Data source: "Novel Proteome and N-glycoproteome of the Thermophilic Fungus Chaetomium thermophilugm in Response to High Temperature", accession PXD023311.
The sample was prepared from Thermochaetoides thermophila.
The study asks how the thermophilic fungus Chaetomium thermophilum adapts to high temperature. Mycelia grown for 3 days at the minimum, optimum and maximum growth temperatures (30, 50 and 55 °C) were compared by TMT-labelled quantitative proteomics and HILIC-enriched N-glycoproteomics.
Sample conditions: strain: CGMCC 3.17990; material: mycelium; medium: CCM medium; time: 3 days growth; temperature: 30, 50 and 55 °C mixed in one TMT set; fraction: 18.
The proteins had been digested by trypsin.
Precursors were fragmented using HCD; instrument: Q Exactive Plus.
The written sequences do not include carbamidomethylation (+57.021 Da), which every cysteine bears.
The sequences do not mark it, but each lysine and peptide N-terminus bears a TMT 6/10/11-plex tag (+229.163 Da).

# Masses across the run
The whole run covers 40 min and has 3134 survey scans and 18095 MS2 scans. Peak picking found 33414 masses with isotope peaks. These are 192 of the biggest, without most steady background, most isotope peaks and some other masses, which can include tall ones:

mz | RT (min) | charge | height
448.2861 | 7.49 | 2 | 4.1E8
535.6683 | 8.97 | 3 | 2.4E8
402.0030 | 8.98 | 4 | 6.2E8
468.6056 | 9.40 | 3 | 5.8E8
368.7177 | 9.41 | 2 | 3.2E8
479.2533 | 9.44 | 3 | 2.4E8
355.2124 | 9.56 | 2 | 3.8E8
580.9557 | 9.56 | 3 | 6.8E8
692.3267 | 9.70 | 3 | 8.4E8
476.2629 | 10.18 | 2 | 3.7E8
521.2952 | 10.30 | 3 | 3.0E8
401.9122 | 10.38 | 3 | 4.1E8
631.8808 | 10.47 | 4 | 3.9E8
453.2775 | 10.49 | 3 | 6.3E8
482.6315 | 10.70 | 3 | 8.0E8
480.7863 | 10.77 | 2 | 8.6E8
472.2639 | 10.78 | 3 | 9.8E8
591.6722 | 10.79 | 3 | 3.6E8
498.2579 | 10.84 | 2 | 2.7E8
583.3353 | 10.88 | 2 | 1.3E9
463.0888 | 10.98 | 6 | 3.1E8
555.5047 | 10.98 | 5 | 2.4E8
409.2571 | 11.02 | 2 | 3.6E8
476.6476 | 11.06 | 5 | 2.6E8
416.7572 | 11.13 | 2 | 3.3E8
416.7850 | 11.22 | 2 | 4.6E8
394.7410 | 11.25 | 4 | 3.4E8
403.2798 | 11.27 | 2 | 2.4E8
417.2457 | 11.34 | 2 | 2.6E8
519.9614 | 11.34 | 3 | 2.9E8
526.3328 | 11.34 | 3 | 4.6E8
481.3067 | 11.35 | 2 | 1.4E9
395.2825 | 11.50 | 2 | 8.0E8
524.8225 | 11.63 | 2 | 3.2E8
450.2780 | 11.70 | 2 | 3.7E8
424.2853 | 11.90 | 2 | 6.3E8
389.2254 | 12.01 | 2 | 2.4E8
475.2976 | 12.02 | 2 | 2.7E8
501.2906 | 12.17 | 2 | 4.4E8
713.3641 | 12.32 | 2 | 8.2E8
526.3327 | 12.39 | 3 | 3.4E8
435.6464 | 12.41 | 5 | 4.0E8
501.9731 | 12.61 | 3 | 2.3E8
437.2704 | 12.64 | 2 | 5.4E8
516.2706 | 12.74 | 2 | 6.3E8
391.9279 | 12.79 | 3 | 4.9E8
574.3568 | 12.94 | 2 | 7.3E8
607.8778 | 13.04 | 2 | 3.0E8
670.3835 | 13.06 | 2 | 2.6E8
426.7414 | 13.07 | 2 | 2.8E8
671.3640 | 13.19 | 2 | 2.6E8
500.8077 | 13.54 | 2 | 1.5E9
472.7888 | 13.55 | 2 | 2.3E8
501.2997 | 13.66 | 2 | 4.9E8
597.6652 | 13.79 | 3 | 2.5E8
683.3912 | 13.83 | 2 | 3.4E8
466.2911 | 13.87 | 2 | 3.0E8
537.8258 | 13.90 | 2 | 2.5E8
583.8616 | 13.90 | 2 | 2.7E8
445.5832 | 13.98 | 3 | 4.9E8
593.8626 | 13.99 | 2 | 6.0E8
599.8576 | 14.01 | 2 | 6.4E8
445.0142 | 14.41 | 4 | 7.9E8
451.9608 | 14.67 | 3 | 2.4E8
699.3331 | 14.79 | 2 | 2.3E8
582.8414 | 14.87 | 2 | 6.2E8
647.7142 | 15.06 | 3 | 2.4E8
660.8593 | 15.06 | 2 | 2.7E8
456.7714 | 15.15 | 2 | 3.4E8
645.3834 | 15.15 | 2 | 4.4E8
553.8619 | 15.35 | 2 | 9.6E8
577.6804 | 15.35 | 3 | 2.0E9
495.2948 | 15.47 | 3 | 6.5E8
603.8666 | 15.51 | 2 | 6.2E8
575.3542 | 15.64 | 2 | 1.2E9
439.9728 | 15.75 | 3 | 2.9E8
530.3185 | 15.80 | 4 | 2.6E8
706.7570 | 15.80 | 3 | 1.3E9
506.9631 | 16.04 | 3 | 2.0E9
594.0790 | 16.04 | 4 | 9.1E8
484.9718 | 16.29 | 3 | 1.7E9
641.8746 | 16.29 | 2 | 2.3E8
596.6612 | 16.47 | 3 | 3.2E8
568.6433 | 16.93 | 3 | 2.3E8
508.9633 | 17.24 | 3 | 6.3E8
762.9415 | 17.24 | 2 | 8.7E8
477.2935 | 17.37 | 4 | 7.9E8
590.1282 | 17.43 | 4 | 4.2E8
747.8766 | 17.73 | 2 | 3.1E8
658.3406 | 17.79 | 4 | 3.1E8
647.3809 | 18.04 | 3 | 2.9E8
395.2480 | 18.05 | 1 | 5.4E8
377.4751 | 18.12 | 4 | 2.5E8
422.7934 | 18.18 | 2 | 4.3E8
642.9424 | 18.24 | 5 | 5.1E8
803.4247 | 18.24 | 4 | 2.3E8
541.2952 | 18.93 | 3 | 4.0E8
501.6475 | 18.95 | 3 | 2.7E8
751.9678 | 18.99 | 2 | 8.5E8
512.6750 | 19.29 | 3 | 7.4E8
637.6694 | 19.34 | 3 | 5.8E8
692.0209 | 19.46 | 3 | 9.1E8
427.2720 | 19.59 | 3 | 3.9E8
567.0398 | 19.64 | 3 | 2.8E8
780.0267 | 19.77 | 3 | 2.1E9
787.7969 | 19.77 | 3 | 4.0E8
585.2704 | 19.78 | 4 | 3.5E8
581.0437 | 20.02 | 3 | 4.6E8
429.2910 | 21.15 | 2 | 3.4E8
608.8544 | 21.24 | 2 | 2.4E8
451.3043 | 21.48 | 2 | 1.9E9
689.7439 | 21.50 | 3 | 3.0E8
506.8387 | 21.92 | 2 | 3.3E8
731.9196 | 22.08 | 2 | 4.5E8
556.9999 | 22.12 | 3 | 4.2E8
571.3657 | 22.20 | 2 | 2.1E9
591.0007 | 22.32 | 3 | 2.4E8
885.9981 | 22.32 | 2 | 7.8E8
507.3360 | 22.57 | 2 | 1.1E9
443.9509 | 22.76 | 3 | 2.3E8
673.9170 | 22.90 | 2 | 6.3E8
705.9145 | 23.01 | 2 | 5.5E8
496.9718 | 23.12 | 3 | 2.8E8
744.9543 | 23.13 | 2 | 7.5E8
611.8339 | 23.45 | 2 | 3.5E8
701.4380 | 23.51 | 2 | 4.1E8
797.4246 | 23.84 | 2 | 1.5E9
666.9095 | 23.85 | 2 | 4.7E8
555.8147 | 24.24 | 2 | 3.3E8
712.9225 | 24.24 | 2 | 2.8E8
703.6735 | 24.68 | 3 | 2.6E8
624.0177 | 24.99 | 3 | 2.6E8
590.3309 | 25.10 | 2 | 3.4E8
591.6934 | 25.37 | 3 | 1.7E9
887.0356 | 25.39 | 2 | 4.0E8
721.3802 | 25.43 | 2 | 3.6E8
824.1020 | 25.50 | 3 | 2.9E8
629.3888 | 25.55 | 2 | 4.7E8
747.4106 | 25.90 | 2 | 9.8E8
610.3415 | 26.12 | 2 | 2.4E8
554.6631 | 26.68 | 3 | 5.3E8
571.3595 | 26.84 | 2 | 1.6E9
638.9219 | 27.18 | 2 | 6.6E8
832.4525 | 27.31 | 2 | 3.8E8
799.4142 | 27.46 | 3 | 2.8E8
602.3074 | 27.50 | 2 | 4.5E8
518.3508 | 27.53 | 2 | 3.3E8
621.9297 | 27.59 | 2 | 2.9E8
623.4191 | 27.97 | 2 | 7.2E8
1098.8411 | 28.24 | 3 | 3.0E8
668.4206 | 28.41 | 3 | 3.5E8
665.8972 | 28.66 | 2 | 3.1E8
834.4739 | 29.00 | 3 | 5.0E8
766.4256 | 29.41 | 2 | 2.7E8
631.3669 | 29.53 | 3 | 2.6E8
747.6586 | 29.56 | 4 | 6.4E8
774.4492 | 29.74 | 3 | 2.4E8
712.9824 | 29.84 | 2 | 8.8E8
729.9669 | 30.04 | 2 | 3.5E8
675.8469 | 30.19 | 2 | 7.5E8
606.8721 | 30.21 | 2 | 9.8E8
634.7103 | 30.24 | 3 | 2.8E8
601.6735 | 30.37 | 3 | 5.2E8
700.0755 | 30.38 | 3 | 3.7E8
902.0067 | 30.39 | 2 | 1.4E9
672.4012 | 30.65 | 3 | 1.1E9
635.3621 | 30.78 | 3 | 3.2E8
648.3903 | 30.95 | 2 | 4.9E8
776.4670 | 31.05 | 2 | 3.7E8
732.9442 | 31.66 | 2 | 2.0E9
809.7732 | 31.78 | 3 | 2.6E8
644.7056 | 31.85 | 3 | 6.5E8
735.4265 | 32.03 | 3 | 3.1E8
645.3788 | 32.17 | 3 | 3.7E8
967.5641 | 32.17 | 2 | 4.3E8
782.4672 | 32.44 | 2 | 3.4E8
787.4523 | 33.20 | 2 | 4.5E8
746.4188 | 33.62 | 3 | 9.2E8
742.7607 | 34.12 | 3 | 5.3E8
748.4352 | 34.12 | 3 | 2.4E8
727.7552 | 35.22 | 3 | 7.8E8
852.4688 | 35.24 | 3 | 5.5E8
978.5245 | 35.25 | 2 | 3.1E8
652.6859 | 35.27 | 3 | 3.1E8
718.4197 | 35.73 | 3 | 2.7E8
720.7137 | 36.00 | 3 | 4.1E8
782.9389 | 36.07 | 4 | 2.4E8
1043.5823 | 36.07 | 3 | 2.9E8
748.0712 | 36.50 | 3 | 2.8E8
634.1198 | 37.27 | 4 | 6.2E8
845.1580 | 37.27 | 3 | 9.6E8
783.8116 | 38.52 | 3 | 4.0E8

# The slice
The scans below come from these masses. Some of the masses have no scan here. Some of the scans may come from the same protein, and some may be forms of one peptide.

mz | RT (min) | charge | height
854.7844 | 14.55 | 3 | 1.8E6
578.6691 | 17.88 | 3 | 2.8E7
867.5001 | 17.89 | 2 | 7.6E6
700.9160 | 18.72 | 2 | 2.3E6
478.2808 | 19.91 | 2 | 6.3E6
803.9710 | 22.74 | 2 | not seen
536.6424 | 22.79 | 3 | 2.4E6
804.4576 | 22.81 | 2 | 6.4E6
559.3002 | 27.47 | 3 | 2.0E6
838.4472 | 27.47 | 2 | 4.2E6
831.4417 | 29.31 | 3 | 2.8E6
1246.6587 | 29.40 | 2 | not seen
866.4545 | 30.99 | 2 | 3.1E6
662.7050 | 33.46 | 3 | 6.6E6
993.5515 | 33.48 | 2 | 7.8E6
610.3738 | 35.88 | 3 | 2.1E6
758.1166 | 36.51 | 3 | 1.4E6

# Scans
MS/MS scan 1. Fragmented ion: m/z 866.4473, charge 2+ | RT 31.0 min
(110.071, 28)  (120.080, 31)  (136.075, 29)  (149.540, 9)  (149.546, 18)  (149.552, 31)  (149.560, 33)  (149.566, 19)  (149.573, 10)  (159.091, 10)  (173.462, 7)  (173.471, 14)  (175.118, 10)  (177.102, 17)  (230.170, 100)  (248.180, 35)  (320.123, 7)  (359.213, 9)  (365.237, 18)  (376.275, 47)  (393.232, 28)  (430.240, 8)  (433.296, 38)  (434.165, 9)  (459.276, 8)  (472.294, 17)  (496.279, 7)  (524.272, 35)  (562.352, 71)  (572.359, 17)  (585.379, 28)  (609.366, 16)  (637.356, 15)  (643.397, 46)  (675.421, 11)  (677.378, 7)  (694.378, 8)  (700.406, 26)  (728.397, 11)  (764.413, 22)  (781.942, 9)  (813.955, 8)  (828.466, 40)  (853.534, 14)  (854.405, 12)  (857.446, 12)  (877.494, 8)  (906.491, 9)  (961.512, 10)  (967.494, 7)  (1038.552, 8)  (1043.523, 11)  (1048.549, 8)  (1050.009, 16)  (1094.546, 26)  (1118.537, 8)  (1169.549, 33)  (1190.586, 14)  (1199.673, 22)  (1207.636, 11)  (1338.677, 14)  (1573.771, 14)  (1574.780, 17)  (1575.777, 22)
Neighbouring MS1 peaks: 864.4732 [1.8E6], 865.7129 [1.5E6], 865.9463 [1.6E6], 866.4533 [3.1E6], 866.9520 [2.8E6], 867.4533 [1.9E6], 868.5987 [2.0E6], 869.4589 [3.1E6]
Explained peaks:
376.275	y1 +K
562.352	y2 +W
677.378	y3 +D
764.413	y4 +S
877.494	y5 +I
1094.546	y7 +GC
1207.636	y8 +I
1338.677	y9 +M
393.232	b1 +Y
524.272	b2 +M
637.356	b3 +I
694.378	b4 +G
854.405	b5 +C
967.494	b6 +I
1169.549	b8 +SD
365.237	a1
496.279	a2
609.366	a3
857.446	parent-NH3^2+
136.075	imm Y
159.091	imm W
230.170	intact tag
Possible sequences:
1. YMIGCISDWK isolated at M+1 (probable, 90%)
Source protein: Methyltransferase-like protein (CTHT_0004390, G0RZV9, Chaetomium thermophilum)

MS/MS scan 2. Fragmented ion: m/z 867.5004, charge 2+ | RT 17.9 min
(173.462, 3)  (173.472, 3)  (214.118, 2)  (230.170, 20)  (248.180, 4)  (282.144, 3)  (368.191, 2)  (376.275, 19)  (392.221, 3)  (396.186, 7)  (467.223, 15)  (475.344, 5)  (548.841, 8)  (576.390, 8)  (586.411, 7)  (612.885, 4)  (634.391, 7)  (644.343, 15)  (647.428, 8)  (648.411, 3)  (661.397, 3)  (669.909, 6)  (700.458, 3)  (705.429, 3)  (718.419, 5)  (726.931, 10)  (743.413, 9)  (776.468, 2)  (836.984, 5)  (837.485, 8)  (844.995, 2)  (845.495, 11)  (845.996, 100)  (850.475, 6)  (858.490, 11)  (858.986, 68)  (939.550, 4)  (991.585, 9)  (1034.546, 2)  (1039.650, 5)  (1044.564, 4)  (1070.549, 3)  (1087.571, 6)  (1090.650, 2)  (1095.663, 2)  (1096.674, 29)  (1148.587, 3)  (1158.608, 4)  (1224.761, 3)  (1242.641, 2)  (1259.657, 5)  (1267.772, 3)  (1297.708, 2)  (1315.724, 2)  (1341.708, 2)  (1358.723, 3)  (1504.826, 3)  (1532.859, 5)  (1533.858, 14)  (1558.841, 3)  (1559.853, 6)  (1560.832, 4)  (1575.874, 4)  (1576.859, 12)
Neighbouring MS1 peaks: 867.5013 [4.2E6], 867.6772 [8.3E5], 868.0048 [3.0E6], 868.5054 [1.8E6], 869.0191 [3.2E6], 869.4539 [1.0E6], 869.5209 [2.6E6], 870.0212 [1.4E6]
Explained peaks:
376.275	y1 +K
586.411	y3 +PL
700.458	y4 +N
991.585	y7 +PGH
1090.650	y8 +V
644.343	b4
743.413	b5 +V
1034.546	b8 +PGH
1148.587	b9 +N
1358.723	b11 +PL
1341.708	b11-NH3
858.490	parent-H2O^2+
858.986	parent-NH3^2+
230.170	intact tag
Possible sequences:
1. GELDVPGHNPLK (probable, 90%)
Source protein: Phosphatidylglycerol/phosphatidylinositol transfer protein (CTHT_0030370, G0S3R7, Chaetomium thermophilum)

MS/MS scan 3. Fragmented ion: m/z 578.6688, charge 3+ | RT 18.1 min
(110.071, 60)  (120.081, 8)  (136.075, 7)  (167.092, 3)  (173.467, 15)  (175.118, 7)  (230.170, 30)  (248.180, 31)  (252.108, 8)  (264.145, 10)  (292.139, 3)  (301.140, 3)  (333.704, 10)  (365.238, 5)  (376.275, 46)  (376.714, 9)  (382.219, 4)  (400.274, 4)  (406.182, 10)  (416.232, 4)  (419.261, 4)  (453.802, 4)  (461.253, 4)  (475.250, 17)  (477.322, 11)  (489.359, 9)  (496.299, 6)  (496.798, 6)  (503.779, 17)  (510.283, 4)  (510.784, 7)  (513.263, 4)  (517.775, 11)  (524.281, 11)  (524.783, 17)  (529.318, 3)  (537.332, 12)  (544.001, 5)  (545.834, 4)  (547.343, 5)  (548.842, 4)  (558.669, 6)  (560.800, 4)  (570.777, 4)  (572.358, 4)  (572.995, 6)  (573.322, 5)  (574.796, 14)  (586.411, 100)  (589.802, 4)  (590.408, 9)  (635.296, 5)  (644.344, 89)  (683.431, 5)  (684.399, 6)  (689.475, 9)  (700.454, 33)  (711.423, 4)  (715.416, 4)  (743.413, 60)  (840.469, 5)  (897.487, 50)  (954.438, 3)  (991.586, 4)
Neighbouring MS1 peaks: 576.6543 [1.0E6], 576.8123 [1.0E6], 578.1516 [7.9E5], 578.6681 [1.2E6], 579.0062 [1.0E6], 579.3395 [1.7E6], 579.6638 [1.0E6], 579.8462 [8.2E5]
The same neutral mass as scan 2, at another charge and at about the same time. Shared peaks include that scan's b4, b5, y1, y3, y4 and y7.
Explained peaks:
376.275	y1 +K
489.359	y2 +L
586.411	y3 +P
700.454	y4 +N
419.261	y5^2+ +H
991.586	y7 +PG
496.299	y7^2+
545.834	y8^2+ +V
416.232	b2 +GE
529.318	b3 +L
644.344	b4 +D
743.413	b5 +V
840.469	b6 +P
897.487	b7 +G
517.775	b8^2+ +H
574.796	b9^2+ +N
683.431	y4-NH3
715.416	a5
572.995	parent-NH3^3+
252.108	internal HN
292.139	internal PGH
406.182	internal PGHN
110.071	imm H
230.170	intact tag
496.798	y7^2+ isotope
Possible sequences:
1. GELDVPGHNPLK (secure, 99%)
Source protein: Phosphatidylglycerol/phosphatidylinositol transfer protein (CTHT_0030370, G0S3R7, Chaetomium thermophilum)

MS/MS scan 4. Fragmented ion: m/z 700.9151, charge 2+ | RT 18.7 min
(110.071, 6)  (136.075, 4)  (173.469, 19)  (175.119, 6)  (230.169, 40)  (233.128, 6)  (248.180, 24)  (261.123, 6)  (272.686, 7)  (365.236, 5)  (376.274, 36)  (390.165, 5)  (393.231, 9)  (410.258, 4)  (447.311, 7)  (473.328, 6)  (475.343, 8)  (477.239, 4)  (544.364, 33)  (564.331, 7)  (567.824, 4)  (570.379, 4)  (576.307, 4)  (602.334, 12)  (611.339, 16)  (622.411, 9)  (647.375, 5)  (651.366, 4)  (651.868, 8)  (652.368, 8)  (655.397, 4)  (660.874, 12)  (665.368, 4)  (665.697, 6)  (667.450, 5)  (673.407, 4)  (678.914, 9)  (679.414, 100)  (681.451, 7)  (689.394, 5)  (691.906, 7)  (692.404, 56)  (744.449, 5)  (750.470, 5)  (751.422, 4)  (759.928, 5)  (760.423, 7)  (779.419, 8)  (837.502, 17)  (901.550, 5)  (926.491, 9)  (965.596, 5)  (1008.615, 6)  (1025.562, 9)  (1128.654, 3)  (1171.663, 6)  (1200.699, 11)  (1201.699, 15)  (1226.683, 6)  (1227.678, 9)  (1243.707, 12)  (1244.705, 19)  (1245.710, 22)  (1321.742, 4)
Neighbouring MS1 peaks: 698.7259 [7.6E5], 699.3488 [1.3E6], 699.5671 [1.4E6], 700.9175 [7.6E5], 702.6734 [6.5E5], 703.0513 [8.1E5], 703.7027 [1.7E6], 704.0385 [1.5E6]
Explained peaks: no assignments
Possible sequences: unidentified

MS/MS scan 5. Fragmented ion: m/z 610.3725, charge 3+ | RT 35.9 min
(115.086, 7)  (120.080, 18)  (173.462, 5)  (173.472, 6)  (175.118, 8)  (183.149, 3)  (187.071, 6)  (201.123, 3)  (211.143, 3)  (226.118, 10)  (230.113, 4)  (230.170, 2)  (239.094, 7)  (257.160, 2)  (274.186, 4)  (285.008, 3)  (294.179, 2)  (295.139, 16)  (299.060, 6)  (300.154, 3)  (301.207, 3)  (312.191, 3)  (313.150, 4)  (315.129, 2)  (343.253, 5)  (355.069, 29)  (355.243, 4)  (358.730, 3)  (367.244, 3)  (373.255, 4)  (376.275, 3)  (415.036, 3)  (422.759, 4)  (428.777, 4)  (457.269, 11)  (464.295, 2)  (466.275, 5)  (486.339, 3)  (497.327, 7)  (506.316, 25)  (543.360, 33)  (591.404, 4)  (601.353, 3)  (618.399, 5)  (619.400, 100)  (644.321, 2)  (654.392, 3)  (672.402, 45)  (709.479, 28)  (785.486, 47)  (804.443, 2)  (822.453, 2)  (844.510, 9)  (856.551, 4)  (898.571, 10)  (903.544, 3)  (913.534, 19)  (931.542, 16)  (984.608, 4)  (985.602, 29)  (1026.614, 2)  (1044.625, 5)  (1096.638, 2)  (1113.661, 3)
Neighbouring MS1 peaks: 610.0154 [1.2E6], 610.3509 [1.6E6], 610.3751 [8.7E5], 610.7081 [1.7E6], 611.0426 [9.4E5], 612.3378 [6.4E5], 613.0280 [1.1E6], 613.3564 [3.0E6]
Explained peaks:
175.118	y1 +R
274.186	y2 +V
373.255	y3 +V
486.339	y4 +L
543.360	y5 +G
672.402	y6 +E
785.486	y7 +L
898.571	y8 +L
985.602	y9 +S
1113.661	y10 +Q
343.253	b1 +L
506.316	b2 +Y
619.400	b3 +L
844.510	b5 +PQ
931.542	b6 +S
1044.625	b7 +L
257.160	y2-NH3
355.243	y3-H2O
654.392	y6-H2O
1096.638	y10-NH3
913.534	b6-H2O
1026.614	b7-H2O
591.404	a3
903.544	a6
183.149	internal LP-CO
187.071	internal EG
201.123	internal SL
211.143	internal LP
226.118	internal PQ
295.139	internal PQS-H2O
300.154	internal LEG
313.150	internal PQS
230.170	intact tag
Possible sequences:
1. LYLPQSLLEGLVVR (secure, 99%)
Source protein: Mitochondrial distribution and morphology protein 10 (MDM10, G0SFK6, Chaetomium thermophilum)

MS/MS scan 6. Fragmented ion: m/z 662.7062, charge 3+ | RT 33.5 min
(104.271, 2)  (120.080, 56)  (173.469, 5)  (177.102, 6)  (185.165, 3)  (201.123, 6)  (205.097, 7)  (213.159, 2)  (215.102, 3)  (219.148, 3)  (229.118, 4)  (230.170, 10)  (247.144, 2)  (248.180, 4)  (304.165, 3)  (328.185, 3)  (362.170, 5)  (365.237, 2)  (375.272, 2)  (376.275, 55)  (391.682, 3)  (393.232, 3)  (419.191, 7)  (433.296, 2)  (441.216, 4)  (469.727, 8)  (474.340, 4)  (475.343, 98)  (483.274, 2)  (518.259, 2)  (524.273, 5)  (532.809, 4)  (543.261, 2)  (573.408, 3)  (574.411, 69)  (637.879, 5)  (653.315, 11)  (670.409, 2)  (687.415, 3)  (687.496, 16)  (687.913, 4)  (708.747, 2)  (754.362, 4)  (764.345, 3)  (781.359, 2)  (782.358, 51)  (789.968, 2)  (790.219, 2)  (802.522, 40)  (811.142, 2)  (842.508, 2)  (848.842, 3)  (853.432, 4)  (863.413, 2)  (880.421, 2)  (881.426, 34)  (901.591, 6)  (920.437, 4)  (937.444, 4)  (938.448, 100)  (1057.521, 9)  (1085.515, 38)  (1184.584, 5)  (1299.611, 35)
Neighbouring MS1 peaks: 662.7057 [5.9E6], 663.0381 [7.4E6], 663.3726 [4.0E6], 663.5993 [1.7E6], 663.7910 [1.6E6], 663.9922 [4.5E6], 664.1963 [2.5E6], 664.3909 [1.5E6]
Explained peaks:
376.275	y1 +K
475.343	y2 +V
574.411	y3 +V
687.496	y4 +I
802.522	y5 +D
901.591	y6 +V
393.232	b1 +Y
524.273	b2 +M
653.315	b3 +E
782.358	b4 +E
881.426	b5 +V
938.448	b6 +G
1085.515	b7 +F
1184.584	b8 +V
1299.611	b9 +D
764.345	b4-H2O
863.413	b5-H2O
920.437	b6-H2O
365.237	a1
754.362	a4
853.432	a5
1057.521	a7
177.102	internal GF-CO
185.165	internal IV-CO
201.123	internal EV-CO
205.097	internal GF
213.159	internal IV
215.102	internal VD
219.148	internal FV-CO
229.118	internal EV
247.144	internal FV
304.165	internal VGF
328.185	internal VDI
362.170	internal FVD
419.191	internal GFVD
120.080	imm F
230.170	intact tag
Possible sequences:
1. YMEEVGFVDIVVK (secure, 99%)
Source protein: Methyltransferase-like protein (CTHT_0004390, G0RZV9, Chaetomium thermophilum)

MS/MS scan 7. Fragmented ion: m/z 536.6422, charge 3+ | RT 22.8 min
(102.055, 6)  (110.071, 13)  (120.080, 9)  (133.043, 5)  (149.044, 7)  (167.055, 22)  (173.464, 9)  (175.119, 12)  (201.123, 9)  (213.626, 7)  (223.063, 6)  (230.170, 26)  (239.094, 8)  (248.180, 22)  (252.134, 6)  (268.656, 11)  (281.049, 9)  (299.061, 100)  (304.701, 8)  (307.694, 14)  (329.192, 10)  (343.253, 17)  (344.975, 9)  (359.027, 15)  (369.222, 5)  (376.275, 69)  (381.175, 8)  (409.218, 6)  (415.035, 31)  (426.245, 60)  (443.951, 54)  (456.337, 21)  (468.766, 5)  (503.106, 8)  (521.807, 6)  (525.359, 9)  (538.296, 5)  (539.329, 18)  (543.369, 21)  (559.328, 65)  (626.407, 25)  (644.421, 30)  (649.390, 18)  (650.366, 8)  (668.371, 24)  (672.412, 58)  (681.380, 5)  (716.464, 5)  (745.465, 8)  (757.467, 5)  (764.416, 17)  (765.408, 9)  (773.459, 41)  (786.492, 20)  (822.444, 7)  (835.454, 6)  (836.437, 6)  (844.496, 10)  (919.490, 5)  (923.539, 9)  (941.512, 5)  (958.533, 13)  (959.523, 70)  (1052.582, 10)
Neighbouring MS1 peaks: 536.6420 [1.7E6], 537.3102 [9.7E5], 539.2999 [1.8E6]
Explained peaks:
376.275	y1 +K
268.656	y2^2+ +C
649.390	y3 +L
764.416	y4 +D
835.454	y5 +A
343.253	b1 +L
456.337	b2 +I
543.369	b3 +S
644.421	b4 +T
773.459	b5 +Q(+0.98)
844.496	b6 +A
959.523	b7 +D
525.359	b3-H2O
626.407	b4-H2O
941.512	b7-H2O
745.465	a5
133.043	imm C(cam)
230.170	intact tag
Possible sequences:
1. LISTQ(+0.98)ADLCK (secure, 99%)
Source protein: Phosphatidylglycerol/phosphatidylinositol transfer protein (CTHT_0030370, G0S3R7, Chaetomium thermophilum)

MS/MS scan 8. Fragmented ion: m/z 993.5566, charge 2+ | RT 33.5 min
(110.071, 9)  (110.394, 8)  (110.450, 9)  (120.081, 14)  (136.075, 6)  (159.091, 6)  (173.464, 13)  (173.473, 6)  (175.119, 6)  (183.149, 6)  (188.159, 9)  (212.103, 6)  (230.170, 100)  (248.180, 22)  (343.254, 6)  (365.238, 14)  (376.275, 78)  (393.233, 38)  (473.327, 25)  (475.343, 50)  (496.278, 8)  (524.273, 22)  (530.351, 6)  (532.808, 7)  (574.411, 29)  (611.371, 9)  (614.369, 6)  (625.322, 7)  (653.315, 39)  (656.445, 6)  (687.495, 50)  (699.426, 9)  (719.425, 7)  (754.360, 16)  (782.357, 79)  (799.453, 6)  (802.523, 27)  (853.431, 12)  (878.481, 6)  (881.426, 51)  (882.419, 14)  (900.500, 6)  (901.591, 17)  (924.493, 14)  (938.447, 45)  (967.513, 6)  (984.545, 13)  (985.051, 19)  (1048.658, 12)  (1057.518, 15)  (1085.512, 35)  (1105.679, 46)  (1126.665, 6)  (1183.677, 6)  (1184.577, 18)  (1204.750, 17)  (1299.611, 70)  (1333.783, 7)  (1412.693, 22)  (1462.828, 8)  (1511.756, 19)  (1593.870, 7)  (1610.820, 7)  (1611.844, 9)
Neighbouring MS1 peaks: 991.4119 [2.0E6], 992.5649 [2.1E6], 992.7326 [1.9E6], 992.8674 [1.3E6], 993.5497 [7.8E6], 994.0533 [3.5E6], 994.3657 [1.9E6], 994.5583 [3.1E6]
Same neutral mass as scan 6, at another charge and at about the same time. Recurring here: scan 6's b8, b9, y1, y2, y3, y4, y5 and y6.
Explained peaks:
376.275	y1 +K
475.343	y2 +V
574.411	y3 +V
687.495	y4 +I
802.523	y5 +D
901.591	y6 +V
1048.658	y7 +F
1105.679	y8 +G
1204.750	y9 +V
1333.783	y10 +E
1462.828	y11 +E
1593.870	y12 +M
393.233	b1 +Y
524.273	b2 +M
653.315	b3 +E
782.357	b4 +E
881.426	b5 +V
938.447	b6 +G
1085.512	b7 +F
1184.577	b8 +V
1299.611	b9 +D
1412.693	b10 +I
1511.756	b11 +V
1610.820	b12 +V
365.238	a1
496.278	a2
625.322	a3
754.360	a4
853.431	a5
1057.518	a7
984.545	parent-H2O^2+
120.081	imm F
136.075	imm Y
230.170	intact tag
985.051	parent-H2O^2+ isotope
Possible sequences:
1. YMEEVGFVDIVVK (secure, 99%)
Source protein: Methyltransferase-like protein (CTHT_0004390, G0RZV9, Chaetomium thermophilum)

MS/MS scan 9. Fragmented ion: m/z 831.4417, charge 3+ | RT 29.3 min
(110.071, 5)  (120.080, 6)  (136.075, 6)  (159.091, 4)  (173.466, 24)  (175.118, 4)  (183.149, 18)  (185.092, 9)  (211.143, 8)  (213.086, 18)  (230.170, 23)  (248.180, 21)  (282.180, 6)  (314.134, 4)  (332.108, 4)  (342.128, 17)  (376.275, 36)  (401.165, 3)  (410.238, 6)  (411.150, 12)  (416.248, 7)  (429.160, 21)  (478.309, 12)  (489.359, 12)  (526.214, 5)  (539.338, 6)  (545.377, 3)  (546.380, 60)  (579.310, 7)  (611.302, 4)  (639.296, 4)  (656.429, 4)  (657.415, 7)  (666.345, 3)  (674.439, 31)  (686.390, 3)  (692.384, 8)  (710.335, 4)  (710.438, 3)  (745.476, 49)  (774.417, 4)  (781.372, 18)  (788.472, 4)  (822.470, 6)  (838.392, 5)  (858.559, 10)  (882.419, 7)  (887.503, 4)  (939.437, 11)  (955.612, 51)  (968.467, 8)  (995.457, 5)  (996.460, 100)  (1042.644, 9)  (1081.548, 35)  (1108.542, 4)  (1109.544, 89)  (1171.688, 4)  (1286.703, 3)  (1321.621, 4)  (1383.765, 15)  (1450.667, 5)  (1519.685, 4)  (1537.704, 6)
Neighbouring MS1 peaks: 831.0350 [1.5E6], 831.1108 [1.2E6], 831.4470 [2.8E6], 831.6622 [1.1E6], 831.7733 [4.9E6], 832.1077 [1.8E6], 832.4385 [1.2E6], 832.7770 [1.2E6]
Explained peaks:
376.275	y1 +K
489.359	y2 +L
546.380	y3 +G
674.439	y4 +Q
745.476	y5 +A
858.559	y6 +I
955.612	y7 +P
478.309	y7^2+
1042.644	y8 +S
1171.688	y9 +E
1286.703	y10 +D
1383.765	y11 +P
692.384	y11^2+
416.248	b1 +W
579.310	b2 +Y
666.345	b3 +S
781.372	b4 +D
882.419	b5 +T
939.437	b6 +G
996.460	b7 +G
1109.544	b8 +I
1321.621	b10 +PD
1450.667	b11 +E
1537.704	b12 +S
656.429	y4-H2O
657.415	y4-NH3
1519.685	b12-H2O
968.467	a7
1081.548	a8
183.149	internal IP-CO
185.092	internal SP
211.143	internal IP
213.086	internal PD
282.180	internal PIA
314.134	internal ESP
332.108	internal DES
342.128	internal PDE
410.238	internal PIAQ
429.160	internal PDES
526.214	internal PDESP
639.296	internal PDESPI
136.075	imm Y
159.091	imm W
230.170	intact tag
Possible sequences:
1. WYSDTGGIPDESPIAQGLK (secure, 99%)
Source protein: Methyltransferase-like protein (CTHT_0004390, G0RZV9, Chaetomium thermophilum)

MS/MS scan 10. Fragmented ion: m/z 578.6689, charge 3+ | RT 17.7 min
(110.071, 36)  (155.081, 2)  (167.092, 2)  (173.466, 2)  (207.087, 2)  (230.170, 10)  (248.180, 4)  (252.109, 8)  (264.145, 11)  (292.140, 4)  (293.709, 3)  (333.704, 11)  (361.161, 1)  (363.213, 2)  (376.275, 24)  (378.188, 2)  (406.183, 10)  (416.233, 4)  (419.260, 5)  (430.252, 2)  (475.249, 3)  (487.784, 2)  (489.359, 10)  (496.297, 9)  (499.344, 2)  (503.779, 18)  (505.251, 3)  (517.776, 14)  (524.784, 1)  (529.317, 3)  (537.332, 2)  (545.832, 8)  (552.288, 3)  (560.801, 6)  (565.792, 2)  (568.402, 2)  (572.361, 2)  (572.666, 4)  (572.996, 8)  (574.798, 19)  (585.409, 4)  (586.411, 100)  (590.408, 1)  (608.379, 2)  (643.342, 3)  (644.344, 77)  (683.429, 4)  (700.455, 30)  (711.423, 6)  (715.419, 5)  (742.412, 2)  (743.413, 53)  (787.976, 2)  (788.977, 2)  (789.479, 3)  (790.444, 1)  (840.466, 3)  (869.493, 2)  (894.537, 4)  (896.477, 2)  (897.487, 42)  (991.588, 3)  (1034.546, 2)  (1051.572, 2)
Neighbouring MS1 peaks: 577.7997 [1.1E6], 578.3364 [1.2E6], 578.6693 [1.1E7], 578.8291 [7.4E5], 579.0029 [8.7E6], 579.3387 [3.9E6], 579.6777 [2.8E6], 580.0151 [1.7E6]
Same precursor as scan 3 and at about the same time. Shared peaks include scan 3's y1, y2, y3, y4, y5^2+, y7, y7^2+ and y8^2+.
Explained peaks:
376.275	y1 +K
489.359	y2 +L
586.411	y3 +P
293.709	y3^2+
700.455	y4 +N
419.260	y5^2+ +H
894.537	y6 +G
991.588	y7 +P
496.297	y7^2+
545.832	y8^2+ +V
416.233	b2 +GE
529.317	b3 +L
644.344	b4 +D
743.413	b5 +V
840.466	b6 +P
897.487	b7 +G
1034.546	b8 +H
517.776	b8^2+
574.798	b9^2+ +N
568.402	y3-H2O
683.429	y4-NH3
487.784	y7-NH3^2+
565.792	b9-H2O^2+
715.419	a5
869.493	a7
572.666	parent-H2O^3+
572.996	parent-NH3^3+
155.081	internal PG
252.109	internal HN
292.140	internal PGH
406.183	internal PGHN
110.071	imm H
230.170	intact tag
Possible sequences:
1. GELDVPGHNPLK (secure, 99%)
Source protein: Phosphatidylglycerol/phosphatidylinositol transfer protein (CTHT_0030370, G0S3R7, Chaetomium thermophilum)

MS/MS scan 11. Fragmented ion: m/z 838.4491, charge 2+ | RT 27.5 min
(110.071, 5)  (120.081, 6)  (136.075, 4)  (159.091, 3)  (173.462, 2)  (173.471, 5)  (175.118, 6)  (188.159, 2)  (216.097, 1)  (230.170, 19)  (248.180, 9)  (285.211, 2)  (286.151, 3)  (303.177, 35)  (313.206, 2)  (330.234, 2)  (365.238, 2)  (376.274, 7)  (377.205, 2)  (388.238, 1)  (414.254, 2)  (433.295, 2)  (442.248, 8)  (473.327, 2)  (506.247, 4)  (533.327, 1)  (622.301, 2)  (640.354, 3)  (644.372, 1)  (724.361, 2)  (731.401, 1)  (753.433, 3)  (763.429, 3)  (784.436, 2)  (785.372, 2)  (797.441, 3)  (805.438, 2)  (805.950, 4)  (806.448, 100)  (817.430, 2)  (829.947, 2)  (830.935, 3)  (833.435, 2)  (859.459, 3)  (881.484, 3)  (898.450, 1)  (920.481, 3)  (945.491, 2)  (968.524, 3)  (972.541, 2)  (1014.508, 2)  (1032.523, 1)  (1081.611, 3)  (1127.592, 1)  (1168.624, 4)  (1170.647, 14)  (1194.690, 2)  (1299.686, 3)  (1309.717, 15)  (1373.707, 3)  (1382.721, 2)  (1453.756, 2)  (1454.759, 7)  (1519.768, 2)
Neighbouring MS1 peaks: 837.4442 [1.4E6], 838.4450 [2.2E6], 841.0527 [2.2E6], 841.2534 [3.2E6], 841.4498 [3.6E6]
Explained peaks:
175.118	y1 +R
303.177	y2 +Q
644.372	y5 +ILD
731.401	y6 +S
859.459	y7 +Q
972.541	y8 +L
1170.647	y10 +PT
1299.686	y11 +E
377.205	b1 +M(+15.99)
506.247	b2 +E
817.430	b5 +PTL
945.491	b6 +Q
1032.523	b7 +S
1373.707	b10 +ILD
286.151	y2-NH3
442.248	b2-CH4SO
753.433	b5-CH4SO
968.524	b7-CH4SO
1014.508	b7-H2O
1081.611	b8-CH4SO
1127.592	b8-H2O
1194.690	b9-CH4SO
1309.717	b10-CH4SO
806.448	parent-CH4SO^2+
230.170	intact tag
Possible sequences:
1. M(+15.99)EPTLQSILDQR (secure, 99%)
Source protein: Arsenite translocating ATPase-like protein (CTHT_0061710, G0SFE0, Chaetomium thermophilum)

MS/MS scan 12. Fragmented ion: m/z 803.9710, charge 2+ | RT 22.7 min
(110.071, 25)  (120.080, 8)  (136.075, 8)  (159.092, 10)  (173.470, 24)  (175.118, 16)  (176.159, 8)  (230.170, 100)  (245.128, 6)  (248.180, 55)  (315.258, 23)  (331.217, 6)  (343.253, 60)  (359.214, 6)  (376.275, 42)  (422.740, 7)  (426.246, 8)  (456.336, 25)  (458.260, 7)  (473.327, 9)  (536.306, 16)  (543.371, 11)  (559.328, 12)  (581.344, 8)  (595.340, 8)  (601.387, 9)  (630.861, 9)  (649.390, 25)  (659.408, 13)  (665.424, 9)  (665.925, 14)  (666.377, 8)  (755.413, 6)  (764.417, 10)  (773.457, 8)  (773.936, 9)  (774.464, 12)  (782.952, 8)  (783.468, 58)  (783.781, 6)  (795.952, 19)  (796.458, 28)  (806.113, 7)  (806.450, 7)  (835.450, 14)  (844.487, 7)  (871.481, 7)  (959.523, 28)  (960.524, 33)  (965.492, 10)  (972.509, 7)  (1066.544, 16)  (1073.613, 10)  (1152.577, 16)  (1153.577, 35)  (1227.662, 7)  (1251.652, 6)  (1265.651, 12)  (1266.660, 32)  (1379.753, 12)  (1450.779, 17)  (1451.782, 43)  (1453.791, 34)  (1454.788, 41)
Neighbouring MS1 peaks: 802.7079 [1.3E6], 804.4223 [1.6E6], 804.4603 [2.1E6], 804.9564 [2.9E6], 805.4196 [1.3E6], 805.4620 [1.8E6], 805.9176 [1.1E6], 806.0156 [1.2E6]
Relative to scan 7, the neutral mass is about 0.98 Da lighter. Shared peaks include that scan's b1, b2, b3, y1, y3, y4 and y5.
Explained peaks:
376.275	y1 +K
536.306	y2 +C
649.390	y3 +L
764.417	y4 +D
835.450	y5 +A
343.253	b1 +L
456.336	b2 +I
543.371	b3 +S
315.258	a1
230.170	intact tag
Possible sequences:
1. LISTQADLCK (probable, 90%)
Source protein: Phosphatidylglycerol/phosphatidylinositol transfer protein (CTHT_0030370, G0S3R7, Chaetomium thermophilum)

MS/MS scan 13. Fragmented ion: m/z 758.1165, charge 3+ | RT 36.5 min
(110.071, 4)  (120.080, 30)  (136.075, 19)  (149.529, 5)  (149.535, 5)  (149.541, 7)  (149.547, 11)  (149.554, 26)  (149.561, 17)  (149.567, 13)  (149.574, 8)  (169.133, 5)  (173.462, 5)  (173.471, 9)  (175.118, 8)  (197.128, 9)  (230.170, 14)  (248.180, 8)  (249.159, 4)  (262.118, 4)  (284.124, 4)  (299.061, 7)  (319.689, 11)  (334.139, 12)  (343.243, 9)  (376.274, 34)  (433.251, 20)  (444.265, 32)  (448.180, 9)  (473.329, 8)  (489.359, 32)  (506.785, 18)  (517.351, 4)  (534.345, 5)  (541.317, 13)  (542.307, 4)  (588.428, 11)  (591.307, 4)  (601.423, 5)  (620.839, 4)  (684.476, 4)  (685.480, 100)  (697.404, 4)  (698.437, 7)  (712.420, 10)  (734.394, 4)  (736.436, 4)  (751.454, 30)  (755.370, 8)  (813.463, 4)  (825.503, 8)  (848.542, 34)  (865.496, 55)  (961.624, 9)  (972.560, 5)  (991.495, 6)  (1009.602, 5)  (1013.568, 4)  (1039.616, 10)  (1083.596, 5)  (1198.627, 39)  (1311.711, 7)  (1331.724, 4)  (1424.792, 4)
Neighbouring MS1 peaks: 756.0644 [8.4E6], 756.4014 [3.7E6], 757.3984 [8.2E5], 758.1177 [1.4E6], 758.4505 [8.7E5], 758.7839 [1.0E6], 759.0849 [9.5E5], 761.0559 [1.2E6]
Explained peaks:
376.274	y1 +K
489.359	y2 +I
588.428	y3 +V
685.480	y4 +P
343.243	y4^2+
848.542	y5 +Y
961.624	y6 +L
972.560	y15^2+
444.265	b2 +VD
541.317	b3 +P
751.454	b5 +PL
865.496	b6 +N
1083.596	b8 +FA
1198.627	b9 +D
1311.711	b10 +I
1424.792	b11 +L
169.133	internal PV-CO
197.128	internal PV
262.118	internal NF
334.139	internal FAD
448.180	internal NFAD
120.080	imm F
136.075	imm Y
230.170	intact tag
Possible sequences:
1. VDPPLNFADILYPVIK (secure, 99%)
Source protein: PUM-HD domain-containing protein (CTHT_0010150, G0S0I6, Chaetomium thermophilum)

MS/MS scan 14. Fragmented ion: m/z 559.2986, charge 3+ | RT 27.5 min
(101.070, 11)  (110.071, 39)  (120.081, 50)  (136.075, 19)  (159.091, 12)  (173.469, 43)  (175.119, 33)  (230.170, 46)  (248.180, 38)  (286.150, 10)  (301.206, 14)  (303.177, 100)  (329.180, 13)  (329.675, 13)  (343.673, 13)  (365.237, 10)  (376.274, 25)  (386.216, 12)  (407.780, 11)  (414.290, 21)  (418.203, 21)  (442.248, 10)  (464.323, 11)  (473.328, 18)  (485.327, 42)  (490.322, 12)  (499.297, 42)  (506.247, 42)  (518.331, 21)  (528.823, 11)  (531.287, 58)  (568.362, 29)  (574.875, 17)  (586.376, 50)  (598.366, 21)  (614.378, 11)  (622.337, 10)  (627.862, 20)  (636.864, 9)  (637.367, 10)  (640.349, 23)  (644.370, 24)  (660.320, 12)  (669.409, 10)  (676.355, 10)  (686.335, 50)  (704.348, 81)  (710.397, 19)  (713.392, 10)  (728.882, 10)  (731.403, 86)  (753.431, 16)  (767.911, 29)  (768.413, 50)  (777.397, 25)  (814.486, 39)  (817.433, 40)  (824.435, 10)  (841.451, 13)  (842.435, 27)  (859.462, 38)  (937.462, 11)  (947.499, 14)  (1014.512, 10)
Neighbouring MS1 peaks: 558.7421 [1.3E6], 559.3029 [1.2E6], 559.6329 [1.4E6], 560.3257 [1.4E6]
The same neutral mass as scan 11, at another charge and at about the same time. Shared peaks include that scan's b2, b5, y1, y2, y5, y6 and y7.
Explained peaks:
175.119	y1 +R
303.177	y2 +Q
418.203	y3 +D
531.287	y4 +L
644.370	y5 +I
731.403	y6 +S
859.462	y7 +Q
506.247	b2 +M(+15.99)E
704.348	b4 +PT
817.433	b5 +L
286.150	y2-NH3
713.392	y6-H2O
841.451	y7-H2O
842.435	y7-NH3
442.248	b2-CH4SO
640.349	b4-CH4SO
686.335	b4-H2O
753.431	b5-CH4SO
1014.512	b7-H2O
676.355	a4
329.180	internal LQS
101.070	imm Q
230.170	intact tag
Possible sequences:
1. M(+15.99)EPTLQSILDQR (secure, 99%)
Source protein: Arsenite translocating ATPase-like protein (CTHT_0061710, G0SFE0, Chaetomium thermophilum)

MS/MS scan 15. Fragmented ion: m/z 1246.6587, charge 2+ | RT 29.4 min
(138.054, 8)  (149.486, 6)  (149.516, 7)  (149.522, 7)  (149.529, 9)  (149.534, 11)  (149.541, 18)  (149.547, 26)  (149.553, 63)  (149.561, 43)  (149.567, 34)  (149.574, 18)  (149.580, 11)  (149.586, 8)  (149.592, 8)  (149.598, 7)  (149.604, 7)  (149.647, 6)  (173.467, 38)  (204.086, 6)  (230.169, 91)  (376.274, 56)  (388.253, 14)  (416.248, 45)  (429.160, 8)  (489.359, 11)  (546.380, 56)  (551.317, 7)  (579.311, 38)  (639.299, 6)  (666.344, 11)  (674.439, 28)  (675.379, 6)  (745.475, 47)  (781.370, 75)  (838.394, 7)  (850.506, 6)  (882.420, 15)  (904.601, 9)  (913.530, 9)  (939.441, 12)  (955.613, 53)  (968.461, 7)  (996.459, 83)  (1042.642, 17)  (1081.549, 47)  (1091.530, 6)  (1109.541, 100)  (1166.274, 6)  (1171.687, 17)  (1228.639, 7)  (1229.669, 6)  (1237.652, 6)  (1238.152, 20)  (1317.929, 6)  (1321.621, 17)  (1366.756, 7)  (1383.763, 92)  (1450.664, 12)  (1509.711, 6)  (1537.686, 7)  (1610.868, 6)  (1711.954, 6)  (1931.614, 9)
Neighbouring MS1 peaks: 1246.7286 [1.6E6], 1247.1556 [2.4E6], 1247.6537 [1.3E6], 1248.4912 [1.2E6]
Same neutral mass as scan 9, in a different charge state and at about the same time. Recurring here: scan 9's y2, y3, y4, y5, y7, y8, y9 and y11.
Explained peaks:
376.274	y1 +K
489.359	y2 +L
546.380	y3 +G
674.439	y4 +Q
745.475	y5 +A
955.613	y7 +PI
1042.642	y8 +S
1171.687	y9 +E
1383.763	y11 +PD
416.248	b1 +W
579.311	b2 +Y
666.344	b3 +S
781.370	b4 +D
882.420	b5 +T
939.441	b6 +G
996.459	b7 +G
1109.541	b8 +I
1321.621	b10 +PD
1450.664	b11 +E
1537.686	b12 +S
1091.530	b8-H2O
388.253	a1
551.317	a2
968.461	a7
1081.549	a8
1509.711	a12
1237.652	parent-H2O^2+
1238.152	parent-NH3^2+
429.160	internal PDES
639.299	internal PDESPI
230.169	intact tag
Possible sequences:
1. WYSDTGGIPDESPIAQGLK (secure, 99%)
Source protein: Methyltransferase-like protein (CTHT_0004390, G0RZV9, Chaetomium thermophilum)

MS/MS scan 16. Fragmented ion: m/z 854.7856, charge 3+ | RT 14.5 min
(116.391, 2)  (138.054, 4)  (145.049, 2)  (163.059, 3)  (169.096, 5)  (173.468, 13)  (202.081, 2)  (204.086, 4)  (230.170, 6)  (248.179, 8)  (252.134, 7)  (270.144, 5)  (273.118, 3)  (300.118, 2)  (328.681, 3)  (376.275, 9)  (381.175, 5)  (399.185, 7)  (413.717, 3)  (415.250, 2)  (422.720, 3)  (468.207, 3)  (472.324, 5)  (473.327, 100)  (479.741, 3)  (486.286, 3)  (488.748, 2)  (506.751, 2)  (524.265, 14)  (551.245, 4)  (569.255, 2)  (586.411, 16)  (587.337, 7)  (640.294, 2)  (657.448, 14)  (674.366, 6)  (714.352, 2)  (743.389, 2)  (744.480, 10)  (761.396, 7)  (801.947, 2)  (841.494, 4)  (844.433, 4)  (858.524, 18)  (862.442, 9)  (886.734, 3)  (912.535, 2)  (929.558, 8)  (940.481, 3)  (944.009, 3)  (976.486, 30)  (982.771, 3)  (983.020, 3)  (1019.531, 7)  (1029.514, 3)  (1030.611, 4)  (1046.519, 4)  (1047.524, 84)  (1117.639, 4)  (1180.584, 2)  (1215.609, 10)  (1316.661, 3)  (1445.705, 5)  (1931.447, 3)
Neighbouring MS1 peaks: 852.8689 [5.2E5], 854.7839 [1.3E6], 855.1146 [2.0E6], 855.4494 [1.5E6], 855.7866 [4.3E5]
Explained peaks:
376.275	y1 +K
473.327	y2 +P
586.411	y3 +L
657.448	y4 +A
744.480	y5 +S
858.524	y6 +N
929.558	y7 +A
1030.611	y8 +T
1117.639	y9 +S
415.250	b2 +AN
486.286	b3 +A
587.337	b4 +T
674.366	b5 +S
761.396	b6 +S
862.442	b7 +T
976.486	b8 +N
1047.524	b9 +A
1215.609	b11 +PA
1316.661	b12 +T
1445.705	b13 +E
841.494	y6-NH3
912.535	y7-NH3
743.389	b6-H2O
844.433	b7-H2O
1029.514	b9-H2O
1019.531	a9
169.096	internal AP
202.081	internal NS
252.134	internal PAT-H2O
270.144	internal PAT
273.118	internal ANS
399.185	internal PATE
230.170	intact tag
Possible sequences:
1. ANATSSTNAPATESTANSALPK (secure, 99%)
Source protein: Putative ADP-ribosylation factor (CTHT_0022370, G0S432, Chaetomium thermophilum)

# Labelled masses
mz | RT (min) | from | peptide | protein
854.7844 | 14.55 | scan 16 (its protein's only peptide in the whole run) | ANATSSTNAPATESTANSALPK | Putative ADP-ribosylation factor (G0S432) (rests on one peptide)
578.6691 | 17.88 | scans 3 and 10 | GELDVPGHNPLK | Phosphatidylglycerol/phosphatidylinositol transfer protein (G0S3R7)
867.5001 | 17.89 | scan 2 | GELDVPGHNPLK | Phosphatidylglycerol/phosphatidylinositol transfer protein (G0S3R7)
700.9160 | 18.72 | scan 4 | unlabelled | -
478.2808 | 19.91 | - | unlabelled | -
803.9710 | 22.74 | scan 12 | LISTQADLCK | Phosphatidylglycerol/phosphatidylinositol transfer protein (G0S3R7)
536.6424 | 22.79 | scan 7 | LISTQ(+0.98)ADLCK | Phosphatidylglycerol/phosphatidylinositol transfer protein (G0S3R7)
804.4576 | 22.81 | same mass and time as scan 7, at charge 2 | LISTQ(+0.98)ADLCK | Phosphatidylglycerol/phosphatidylinositol transfer protein (G0S3R7)
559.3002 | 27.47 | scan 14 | M(+15.99)EPTLQSILDQR | Arsenite translocating ATPase-like protein (G0SFE0)
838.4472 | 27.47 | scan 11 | M(+15.99)EPTLQSILDQR | Arsenite translocating ATPase-like protein (G0SFE0)
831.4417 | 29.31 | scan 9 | WYSDTGGIPDESPIAQGLK | Methyltransferase-like protein (G0RZV9)
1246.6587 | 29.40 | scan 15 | WYSDTGGIPDESPIAQGLK | Methyltransferase-like protein (G0RZV9)
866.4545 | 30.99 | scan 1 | YMIGCISDWK isolated at M+1 | Methyltransferase-like protein (G0RZV9)
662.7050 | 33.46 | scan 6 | YMEEVGFVDIVVK | Methyltransferase-like protein (G0RZV9)
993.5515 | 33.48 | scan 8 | YMEEVGFVDIVVK | Methyltransferase-like protein (G0RZV9)
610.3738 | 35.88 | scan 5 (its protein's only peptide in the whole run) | LYLPQSLLEGLVVR | MDM10 (rests on one peptide)
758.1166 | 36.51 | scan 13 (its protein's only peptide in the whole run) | VDPPLNFADILYPVIK | PUM-HD domain-containing protein (G0S0I6) (rests on one peptide)

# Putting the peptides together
- Scans 1, 6, 8, 9 and 15: 3 peptides of Methyltransferase-like protein (CTHT_0004390, G0RZV9, Chaetomium thermophilum). These scans cover residues 184-193, 218-236 and 260-272 of its 352 residues.
- Scans 2, 3, 7, 10 and 12: 2 peptides of Phosphatidylglycerol/phosphatidylinositol transfer protein (CTHT_0030370, G0S3R7, Chaetomium thermophilum). These scans cover residues 24-35 and 93-102 of its 176 residues.